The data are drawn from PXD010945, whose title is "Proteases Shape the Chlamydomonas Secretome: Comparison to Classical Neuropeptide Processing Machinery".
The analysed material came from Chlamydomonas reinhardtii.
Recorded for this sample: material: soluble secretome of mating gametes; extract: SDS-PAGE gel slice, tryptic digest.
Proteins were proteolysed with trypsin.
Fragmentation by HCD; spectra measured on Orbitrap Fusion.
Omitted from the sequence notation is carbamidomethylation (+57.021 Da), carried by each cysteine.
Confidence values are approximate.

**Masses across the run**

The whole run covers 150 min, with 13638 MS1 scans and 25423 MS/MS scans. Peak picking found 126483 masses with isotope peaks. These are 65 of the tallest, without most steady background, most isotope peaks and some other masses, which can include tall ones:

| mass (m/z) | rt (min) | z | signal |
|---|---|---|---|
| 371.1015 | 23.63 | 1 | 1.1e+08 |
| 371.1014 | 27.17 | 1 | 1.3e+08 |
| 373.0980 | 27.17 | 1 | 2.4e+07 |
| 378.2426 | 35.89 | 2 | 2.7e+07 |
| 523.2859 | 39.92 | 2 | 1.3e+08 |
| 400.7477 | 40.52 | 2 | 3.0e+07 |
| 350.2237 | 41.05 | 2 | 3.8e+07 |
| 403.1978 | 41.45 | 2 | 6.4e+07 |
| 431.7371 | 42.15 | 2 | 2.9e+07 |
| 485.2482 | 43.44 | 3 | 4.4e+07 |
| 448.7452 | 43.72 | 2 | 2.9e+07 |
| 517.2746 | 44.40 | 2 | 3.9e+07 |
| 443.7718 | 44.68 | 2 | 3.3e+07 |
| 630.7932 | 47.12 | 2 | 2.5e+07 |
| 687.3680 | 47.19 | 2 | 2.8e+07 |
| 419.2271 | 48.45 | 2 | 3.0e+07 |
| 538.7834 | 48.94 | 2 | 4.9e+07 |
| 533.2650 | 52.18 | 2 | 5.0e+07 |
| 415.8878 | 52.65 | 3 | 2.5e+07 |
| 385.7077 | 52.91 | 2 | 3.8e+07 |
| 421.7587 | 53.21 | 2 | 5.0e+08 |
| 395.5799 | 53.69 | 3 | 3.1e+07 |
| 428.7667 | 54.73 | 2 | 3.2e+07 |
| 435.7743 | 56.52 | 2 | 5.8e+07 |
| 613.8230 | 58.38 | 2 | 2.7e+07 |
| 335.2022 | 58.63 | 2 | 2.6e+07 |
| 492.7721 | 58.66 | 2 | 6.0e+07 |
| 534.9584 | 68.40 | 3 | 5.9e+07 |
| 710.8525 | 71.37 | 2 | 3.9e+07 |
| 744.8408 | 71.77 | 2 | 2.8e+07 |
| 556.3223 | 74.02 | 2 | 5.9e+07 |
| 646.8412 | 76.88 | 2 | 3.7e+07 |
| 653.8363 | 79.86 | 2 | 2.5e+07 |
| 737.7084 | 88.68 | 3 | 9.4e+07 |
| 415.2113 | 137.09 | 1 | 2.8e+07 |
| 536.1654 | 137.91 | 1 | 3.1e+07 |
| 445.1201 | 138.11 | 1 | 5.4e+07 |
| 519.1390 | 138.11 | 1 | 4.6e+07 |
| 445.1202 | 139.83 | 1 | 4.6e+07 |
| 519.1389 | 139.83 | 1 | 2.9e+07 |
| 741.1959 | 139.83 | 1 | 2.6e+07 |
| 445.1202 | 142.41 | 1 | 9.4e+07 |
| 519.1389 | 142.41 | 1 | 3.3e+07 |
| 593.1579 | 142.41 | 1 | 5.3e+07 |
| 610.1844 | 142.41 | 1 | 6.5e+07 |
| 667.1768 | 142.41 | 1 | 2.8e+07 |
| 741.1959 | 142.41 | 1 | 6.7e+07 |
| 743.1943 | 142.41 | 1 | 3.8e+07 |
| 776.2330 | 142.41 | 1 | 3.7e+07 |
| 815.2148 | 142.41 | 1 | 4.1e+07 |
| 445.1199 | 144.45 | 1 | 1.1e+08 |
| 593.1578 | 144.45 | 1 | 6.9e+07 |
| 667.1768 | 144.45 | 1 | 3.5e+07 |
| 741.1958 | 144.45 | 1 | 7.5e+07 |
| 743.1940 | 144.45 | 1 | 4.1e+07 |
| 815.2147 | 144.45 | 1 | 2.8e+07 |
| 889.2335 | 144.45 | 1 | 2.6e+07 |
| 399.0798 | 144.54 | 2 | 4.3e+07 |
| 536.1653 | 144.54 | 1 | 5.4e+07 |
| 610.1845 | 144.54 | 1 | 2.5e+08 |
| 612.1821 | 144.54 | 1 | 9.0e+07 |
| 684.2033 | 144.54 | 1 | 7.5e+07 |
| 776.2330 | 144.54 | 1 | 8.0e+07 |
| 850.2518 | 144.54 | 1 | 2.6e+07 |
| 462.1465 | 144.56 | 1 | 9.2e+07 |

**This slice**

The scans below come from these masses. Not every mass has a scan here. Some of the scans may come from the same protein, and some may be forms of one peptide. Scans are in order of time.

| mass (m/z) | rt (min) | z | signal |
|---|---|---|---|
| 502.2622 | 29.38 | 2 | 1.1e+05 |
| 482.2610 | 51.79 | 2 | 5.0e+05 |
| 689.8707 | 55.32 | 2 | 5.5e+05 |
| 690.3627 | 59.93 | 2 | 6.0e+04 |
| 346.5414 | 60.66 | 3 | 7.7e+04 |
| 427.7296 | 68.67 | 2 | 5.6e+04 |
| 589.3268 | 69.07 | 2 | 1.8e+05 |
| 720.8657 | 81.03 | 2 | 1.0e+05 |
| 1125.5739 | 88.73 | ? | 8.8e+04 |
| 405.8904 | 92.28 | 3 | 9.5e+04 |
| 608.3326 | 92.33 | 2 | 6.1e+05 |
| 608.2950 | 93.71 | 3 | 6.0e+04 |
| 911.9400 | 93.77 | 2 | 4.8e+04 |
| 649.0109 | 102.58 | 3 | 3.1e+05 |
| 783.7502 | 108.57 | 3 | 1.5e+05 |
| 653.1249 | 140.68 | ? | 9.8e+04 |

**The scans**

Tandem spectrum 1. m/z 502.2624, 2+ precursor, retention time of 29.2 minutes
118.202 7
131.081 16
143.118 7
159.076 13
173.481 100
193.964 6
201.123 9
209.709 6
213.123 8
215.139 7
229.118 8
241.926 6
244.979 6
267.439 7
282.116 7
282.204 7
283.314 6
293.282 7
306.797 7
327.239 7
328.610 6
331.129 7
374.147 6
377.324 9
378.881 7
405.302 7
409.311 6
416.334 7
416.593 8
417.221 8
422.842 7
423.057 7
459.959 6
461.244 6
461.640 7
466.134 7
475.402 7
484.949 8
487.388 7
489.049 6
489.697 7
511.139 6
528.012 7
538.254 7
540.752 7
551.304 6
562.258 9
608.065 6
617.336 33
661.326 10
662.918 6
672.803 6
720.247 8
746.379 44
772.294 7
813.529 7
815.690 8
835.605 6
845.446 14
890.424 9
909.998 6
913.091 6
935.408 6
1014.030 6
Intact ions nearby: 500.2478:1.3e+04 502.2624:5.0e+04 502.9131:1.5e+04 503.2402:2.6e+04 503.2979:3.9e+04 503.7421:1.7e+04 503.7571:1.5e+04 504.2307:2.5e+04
Plausible peptides:
1. SAVESLNQR	0.99
Peak labels:
mz,ion
131.081,a2+
159.076,b2+
417.221,y3+
617.336,y5+
746.379,y6+
845.446,y7+

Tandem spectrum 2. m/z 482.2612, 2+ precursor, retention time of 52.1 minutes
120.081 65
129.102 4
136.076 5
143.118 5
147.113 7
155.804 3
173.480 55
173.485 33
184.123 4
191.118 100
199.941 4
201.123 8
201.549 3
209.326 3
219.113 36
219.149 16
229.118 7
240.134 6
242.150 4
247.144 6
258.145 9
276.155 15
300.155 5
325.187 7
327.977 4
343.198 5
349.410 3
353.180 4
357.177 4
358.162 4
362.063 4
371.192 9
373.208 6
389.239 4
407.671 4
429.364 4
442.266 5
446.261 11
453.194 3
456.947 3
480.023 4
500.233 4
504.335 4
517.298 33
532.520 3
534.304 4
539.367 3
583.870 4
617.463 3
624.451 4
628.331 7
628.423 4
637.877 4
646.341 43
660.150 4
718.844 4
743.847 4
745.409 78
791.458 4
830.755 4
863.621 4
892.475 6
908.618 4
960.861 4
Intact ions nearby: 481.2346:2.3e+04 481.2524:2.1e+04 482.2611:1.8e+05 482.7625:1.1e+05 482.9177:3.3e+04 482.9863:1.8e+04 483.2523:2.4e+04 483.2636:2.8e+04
Plausible peptides:
1. AFVEAGIEK	0.99
Peak labels:
mz,ion
120.081,Imm-F
129.102,y1-H2O+
147.113,y1+
191.118,a2+
201.123,internal VE-CO
219.113,b2+
219.149,internal FV-CO
229.118,internal VE
242.150,internal AGI
247.144,internal FV
258.145,y2-H2O+
276.155,y2+
300.155,internal VEA
357.177,internal VEAG
371.192,internal EAGI
373.208,y7++
389.239,y3+
446.261,y4+
517.298,y5+
628.331,y6-H2O+
646.341,y6+
745.409,y7+
892.475,y8+

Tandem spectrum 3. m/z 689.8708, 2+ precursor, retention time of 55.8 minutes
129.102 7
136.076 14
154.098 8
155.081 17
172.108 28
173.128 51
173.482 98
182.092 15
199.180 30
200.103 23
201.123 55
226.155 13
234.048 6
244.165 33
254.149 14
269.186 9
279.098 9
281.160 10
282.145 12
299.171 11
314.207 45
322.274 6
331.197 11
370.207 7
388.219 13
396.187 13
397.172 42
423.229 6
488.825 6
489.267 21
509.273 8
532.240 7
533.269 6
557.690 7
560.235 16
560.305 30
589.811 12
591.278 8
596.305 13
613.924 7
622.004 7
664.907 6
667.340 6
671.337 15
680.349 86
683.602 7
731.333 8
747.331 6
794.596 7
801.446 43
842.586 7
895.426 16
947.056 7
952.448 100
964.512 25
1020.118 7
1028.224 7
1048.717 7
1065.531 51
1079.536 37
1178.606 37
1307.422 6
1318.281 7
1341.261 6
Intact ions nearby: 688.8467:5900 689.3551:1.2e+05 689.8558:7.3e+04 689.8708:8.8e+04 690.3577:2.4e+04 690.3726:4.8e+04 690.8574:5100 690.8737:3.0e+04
Plausible peptides:
1. TVILGGGNASGYAAK	0.99
Peak labels:
mz,ion
129.102,y1-H2O+
136.076,Imm-Y
173.128,a2+
201.123,b2+
314.207,b3+
509.273,y5+
533.269,y12++
589.811,y13++
596.305,y6+
667.340,y7+
895.426,y10+
952.448,y11+
1065.531,y12+
1178.606,y13+
Probably co-isolated: QAVDYLQATGSPK, charge 2, m/z 689.35; its peaks: b2+ 200.103, y2+ 244.165, b3+ 299.171, y3+ 331.197, y4+ 388.219, y5+ 489.267, y6+ 560.305, y8+ 801.446, y9+ 964.512, y10+ 1079.536

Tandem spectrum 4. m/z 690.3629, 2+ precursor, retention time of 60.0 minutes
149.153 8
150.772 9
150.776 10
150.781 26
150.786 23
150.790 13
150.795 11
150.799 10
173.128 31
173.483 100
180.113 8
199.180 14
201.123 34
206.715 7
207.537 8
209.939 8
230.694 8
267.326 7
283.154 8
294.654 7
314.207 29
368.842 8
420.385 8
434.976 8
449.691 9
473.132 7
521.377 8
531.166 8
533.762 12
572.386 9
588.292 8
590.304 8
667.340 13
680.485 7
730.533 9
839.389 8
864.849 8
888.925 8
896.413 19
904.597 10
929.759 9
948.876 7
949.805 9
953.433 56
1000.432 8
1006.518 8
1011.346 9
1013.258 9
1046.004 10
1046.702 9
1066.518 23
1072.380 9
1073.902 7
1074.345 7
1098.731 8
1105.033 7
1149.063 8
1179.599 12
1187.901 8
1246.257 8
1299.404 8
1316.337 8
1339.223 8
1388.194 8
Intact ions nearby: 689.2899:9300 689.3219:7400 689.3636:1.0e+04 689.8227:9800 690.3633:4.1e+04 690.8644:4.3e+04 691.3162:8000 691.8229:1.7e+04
Relative to scan 3, this peptide measures about 0.98 Da heavier. Shared peaks include scan 3's b2+, b3+ and y7+. Moved by the same mass, divided by the ion's charge: scan 3's y10+ to 896.413, y11+ to 953.433, y12+ to 1066.518, y12++ to 533.762, y13+ to 1179.599.
Plausible peptides:
1. TVILGGGN(deam)ASGYAAK	0.90
Peak labels:
mz,ion
173.128,a2+
201.123,b2+
314.207,b3+
533.762,y12++
590.304,y13++
667.340,y7+
839.389,y9+
896.413,y10+
953.433,y11+
1066.518,y12+
1179.599,y13+

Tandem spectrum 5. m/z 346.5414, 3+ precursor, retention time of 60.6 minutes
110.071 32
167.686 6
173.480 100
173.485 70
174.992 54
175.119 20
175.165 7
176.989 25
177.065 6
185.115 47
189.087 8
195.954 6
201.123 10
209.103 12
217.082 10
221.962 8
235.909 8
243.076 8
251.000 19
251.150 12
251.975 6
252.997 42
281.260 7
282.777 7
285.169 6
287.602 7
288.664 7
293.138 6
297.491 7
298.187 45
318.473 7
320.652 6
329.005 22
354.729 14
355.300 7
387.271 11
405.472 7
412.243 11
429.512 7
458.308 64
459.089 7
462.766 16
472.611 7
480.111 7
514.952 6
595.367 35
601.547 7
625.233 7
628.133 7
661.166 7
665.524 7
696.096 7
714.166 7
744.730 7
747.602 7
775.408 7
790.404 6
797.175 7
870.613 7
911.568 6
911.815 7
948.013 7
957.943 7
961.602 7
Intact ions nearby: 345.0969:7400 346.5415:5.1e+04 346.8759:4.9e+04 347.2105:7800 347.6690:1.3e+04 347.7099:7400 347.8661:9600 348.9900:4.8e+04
Plausible peptides:
1. ITDLHALVR	0.99
Peak labels:
mz,ion
110.071,Imm-H
175.119,y1+
298.187,y5++
354.729,y6++
387.271,y3+
412.243,y7++
458.308,y4+
462.766,y8++
595.367,y5+

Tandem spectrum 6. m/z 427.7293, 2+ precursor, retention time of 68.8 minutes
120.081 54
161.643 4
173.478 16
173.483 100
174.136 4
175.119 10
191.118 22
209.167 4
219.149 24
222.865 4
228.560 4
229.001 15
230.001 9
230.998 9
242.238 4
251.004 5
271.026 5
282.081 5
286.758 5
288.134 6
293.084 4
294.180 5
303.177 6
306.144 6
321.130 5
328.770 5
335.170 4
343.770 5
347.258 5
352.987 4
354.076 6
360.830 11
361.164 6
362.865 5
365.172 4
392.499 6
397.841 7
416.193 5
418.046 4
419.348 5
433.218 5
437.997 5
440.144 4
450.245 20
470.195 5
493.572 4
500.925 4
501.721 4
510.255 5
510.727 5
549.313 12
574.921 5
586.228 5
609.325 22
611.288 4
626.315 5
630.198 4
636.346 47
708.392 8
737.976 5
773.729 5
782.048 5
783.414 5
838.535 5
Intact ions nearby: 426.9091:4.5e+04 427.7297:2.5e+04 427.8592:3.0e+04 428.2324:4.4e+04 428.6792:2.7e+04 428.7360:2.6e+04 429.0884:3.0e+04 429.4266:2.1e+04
Plausible peptides:
1. AFSVFQR	0.99
Peak labels:
mz,ion
120.081,Imm-F
175.119,y1+
191.118,a2+
288.134,b3-H2O+
303.177,y2+
306.144,b3+
433.218,y3-NH3+
450.245,y3+
549.313,y4+
636.346,y5+
783.414,y6+

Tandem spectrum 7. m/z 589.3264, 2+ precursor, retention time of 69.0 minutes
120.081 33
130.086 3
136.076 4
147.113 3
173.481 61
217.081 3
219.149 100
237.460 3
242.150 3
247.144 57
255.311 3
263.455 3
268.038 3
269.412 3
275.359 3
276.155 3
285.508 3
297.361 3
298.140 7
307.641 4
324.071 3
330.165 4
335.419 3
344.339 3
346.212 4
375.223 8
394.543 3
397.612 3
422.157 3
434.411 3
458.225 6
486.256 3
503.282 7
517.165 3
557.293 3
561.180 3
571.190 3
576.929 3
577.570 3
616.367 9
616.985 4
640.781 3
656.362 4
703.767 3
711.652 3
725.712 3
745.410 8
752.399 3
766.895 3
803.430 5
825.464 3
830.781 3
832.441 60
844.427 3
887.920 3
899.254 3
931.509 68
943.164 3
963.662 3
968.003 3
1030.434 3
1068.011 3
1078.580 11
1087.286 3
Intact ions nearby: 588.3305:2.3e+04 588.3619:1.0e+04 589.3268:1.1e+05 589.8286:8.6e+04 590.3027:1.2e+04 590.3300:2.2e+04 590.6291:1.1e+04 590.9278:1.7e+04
Plausible peptides:
1. VFVSEIQVEK	0.99
Peak labels:
mz,ion
120.081,Imm-F
130.086,y1-NH3+
147.113,y1+
217.081,internal SE
219.149,a2+
242.150,internal IQ
247.144,b2+
276.155,y2+
330.165,internal SEI
346.212,b3+
375.223,y3+
458.225,internal SEIQ
486.256,y4-NH3+
503.282,y4+
616.367,y5+
745.410,y6+
803.430,b7+
832.441,y7+
931.509,y8+
1078.580,y9+

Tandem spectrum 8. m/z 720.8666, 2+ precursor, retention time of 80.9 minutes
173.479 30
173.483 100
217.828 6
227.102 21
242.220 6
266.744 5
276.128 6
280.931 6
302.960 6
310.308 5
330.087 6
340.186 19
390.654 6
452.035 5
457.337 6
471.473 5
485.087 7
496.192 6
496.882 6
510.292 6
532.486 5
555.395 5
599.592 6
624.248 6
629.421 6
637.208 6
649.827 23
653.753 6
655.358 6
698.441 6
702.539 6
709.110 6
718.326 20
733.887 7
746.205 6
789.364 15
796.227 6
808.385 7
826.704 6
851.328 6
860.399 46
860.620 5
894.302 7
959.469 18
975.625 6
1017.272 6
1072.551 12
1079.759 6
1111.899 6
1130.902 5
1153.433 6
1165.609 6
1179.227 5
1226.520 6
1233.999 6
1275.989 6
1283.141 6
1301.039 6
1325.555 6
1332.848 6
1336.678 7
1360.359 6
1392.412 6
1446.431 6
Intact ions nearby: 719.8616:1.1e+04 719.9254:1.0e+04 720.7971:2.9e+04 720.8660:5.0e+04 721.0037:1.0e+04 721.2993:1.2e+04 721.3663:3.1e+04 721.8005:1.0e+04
Plausible peptides:
1. AAPELVAAWNNER	0.99
Peak labels:
mz,ion
340.186,internal PEL
510.292,internal PELVA
649.827,y11++
718.326,y5+
789.364,y6+
860.399,y7+
959.469,y8+
1072.551,y9+

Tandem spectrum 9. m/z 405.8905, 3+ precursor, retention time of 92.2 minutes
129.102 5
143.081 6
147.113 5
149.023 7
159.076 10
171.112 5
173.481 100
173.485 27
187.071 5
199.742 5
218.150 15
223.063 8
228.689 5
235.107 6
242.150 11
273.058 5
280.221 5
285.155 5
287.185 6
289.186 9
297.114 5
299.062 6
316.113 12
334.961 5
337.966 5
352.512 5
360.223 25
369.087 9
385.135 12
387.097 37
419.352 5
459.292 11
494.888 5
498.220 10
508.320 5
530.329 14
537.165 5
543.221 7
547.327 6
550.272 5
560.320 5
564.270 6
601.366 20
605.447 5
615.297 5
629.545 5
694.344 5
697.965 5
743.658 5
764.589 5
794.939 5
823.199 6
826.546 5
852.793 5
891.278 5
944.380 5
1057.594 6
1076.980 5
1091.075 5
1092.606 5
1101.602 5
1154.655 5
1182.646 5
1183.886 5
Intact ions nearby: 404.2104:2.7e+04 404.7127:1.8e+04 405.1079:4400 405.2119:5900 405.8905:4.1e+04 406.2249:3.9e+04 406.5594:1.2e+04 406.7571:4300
Plausible peptides:
1. DAESLVAAVAAAK	0.99
Peak labels:
mz,ion
129.102,y1-H2O+
147.113,y1+
159.076,a2+
187.071,b2+
218.150,y2+
242.150,internal VAA
289.186,y3+
316.113,b3+
360.223,y4+
385.135,b4-H2O+
459.292,y5+
498.220,b5-H2O+
530.329,y6+
601.366,y7+
615.297,b6+

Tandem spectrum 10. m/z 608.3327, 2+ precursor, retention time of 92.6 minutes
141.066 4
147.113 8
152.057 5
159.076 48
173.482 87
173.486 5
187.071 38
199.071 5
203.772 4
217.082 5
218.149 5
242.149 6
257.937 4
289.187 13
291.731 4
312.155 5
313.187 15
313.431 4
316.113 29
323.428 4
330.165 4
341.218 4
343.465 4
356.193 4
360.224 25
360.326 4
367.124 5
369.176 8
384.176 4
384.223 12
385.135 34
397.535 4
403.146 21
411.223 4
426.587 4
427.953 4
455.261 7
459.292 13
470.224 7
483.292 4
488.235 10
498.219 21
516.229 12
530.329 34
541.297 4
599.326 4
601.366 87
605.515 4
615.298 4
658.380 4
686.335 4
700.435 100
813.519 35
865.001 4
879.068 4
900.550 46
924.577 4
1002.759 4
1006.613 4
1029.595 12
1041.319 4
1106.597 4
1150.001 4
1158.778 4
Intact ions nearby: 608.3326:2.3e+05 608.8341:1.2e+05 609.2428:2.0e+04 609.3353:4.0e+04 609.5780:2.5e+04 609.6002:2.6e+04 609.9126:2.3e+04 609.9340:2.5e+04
Same neutral mass as scan 9, at another charge and at about the same time. Shared peaks include that scan's b6+, y1+, y2+, y3+, y4+, y5+, y6+ and y7+.
Plausible peptides:
1. DAESLVAAVAAAK	0.99
Peak labels:
mz,ion
147.113,y1+
159.076,a2+
187.071,b2+
199.071,internal ES-H2O
217.082,internal ES
218.149,y2+
242.149,internal VAA
289.187,y3+
312.155,internal ESL-H2O
313.187,internal AAVA
316.113,b3+
330.165,internal ESL
341.218,internal VAAV
360.224,y4+
385.135,b4-H2O+
403.146,b4+
459.292,y5+
488.235,a5+
498.219,b5-H2O+
516.229,b5+
530.329,y6+
599.326,precursor-H2O++
601.366,y7+
615.298,b6+
686.335,b7+
700.435,y8+
813.519,y9+
900.550,y10+
1029.595,y11+

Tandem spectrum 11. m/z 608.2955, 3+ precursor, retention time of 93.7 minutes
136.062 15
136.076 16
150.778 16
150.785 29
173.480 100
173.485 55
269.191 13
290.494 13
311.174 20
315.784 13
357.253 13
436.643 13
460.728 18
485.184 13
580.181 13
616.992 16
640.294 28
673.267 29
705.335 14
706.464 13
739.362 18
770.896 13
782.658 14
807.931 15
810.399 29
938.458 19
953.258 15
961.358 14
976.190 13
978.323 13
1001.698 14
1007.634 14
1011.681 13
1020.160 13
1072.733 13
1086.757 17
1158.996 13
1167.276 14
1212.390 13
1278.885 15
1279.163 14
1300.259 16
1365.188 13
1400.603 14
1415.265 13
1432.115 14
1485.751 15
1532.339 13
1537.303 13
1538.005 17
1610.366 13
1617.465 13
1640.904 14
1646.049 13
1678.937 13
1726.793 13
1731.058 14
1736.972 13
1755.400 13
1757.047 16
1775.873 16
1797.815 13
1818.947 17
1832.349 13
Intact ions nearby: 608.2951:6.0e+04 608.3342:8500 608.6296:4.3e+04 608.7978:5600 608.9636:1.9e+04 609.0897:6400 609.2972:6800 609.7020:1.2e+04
Plausible peptides:
1. IAEDDEIVQAVNDYTK	0.90
Peak labels:
mz,ion
136.076,Imm-Y
460.728,y8-H2O++
640.294,y5+
673.267,b6+
739.362,y6+
810.399,y7+
938.458,y8+

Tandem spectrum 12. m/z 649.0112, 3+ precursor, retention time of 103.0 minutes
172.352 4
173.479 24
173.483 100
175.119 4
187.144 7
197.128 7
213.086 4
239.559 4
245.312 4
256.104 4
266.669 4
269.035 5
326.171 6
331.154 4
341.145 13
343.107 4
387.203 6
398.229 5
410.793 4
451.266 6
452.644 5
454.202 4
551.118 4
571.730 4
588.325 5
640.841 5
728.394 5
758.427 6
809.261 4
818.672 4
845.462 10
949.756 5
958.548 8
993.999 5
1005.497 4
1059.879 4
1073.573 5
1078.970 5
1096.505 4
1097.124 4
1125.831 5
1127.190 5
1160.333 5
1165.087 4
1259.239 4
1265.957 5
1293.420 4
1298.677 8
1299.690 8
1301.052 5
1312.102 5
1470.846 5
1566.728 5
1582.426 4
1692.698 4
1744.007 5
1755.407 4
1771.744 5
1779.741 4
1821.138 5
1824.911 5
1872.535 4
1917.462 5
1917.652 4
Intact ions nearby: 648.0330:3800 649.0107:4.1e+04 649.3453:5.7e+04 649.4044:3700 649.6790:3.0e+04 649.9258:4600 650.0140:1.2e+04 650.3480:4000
Plausible peptides:
1. LTEFGVPGADLSGIHYLR	0.90
Peak labels:
mz,ion
175.119,y1+
187.144,a2+
197.128,b2-H2O+
326.171,b3-H2O+
451.266,y3+
588.325,y4+
640.841,y12-H2O++
758.427,y6+
845.462,y7+
958.548,y8+
1073.573,y9+
1298.677,y12+
1299.690,y12+ iso1

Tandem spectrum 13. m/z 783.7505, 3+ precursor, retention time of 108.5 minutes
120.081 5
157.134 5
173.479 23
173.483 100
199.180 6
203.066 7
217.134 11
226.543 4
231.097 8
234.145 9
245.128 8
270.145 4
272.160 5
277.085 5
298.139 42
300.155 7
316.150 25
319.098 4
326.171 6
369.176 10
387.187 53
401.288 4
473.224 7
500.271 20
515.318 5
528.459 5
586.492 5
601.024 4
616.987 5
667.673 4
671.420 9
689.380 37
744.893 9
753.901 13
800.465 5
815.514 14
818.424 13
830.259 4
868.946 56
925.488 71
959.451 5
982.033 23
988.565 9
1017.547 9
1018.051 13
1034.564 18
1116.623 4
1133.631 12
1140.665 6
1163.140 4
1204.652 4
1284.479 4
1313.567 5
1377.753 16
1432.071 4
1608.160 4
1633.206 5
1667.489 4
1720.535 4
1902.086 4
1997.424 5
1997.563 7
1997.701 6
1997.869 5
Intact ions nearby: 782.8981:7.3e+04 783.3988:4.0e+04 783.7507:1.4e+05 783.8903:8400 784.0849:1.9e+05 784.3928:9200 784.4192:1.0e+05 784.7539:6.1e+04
Plausible peptides:
1. DSLAIITEEPFVAYERPALSK	0.99
Peak labels:
mz,ion
120.081,Imm-F
203.066,b2+
217.134,internal PF-CO
231.097,internal TE
234.145,y2+
245.128,internal PF
272.160,internal SLA
298.139,b3-H2O+
316.150,b3+
369.176,b4-H2O+
387.187,b4+
473.224,internal ITEE
500.271,b5+
515.318,y5+
671.420,y6+
689.380,y12++
744.893,y13-H2O++
753.901,y13++
800.465,y7+
818.424,y14++
868.946,y15++
925.488,y16++
982.033,y17++
1017.547,y18++
1018.051,y18++ iso1
1034.564,y9+
1133.631,y10+
1377.753,y12+

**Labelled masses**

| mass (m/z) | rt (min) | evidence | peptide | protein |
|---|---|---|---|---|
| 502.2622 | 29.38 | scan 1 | SAVESLNQR | SF-assemblin (Q39618) |
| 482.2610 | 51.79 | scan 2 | AFVEAGIEK | monodehydroascorbate reductase (NADH) (A0A2K3CPN0) |
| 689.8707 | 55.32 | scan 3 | TVILGGGNASGYAAK | monodehydroascorbate reductase (NADH) (A0A2K3CPN0) |
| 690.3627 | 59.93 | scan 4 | TVILGGGN(deam)ASGYAAK | monodehydroascorbate reductase (NADH) (A0A2K3CPN0) |
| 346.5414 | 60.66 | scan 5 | ITDLHALVR | SF-assemblin (Q39618) |
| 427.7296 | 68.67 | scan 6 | AFSVFQR | aspartate kinase (A0A2K3DBP3) |
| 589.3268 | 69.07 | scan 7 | VFVSEIQVEK | 2-oxoadipate dioxygenase/decarboxylase (A0A2K3DKL5) |
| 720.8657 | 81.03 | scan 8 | AAPELVAAWNNER | GluTRBP |
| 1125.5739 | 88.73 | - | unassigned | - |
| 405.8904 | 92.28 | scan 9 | DAESLVAAVAAAK | monodehydroascorbate reductase (NADH) (A0A2K3CPN0) |
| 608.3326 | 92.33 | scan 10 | DAESLVAAVAAAK | monodehydroascorbate reductase (NADH) (A0A2K3CPN0) |
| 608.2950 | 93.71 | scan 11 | IAEDDEIVQAVNDYTK | SF-assemblin (Q39618) |
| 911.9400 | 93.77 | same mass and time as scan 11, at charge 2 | IAEDDEIVQAVNDYTK | SF-assemblin (Q39618) |
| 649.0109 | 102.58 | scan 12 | LTEFGVPGADLSGIHYLR | monodehydroascorbate reductase (NADH) (A0A2K3CPN0) |
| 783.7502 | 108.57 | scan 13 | DSLAIITEEPFVAYERPALSK | monodehydroascorbate reductase (NADH) (A0A2K3CPN0) |
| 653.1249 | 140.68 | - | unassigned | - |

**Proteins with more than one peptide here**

- Scans 1, 5 and 11: 3 peptides of SF-assemblin (Q39618). These scans cover residues 121-138 and 250-265 of its 276 residues.
- Scans 2, 3, 4, 9, 10, 12 and 13: 5 peptides of monodehydroascorbate reductase (NADH) (CHLRE_17g712100v5, A0A2K3CPN0). These scans cover residues 7-51, 127-144 and 148-160 of its 445 residues.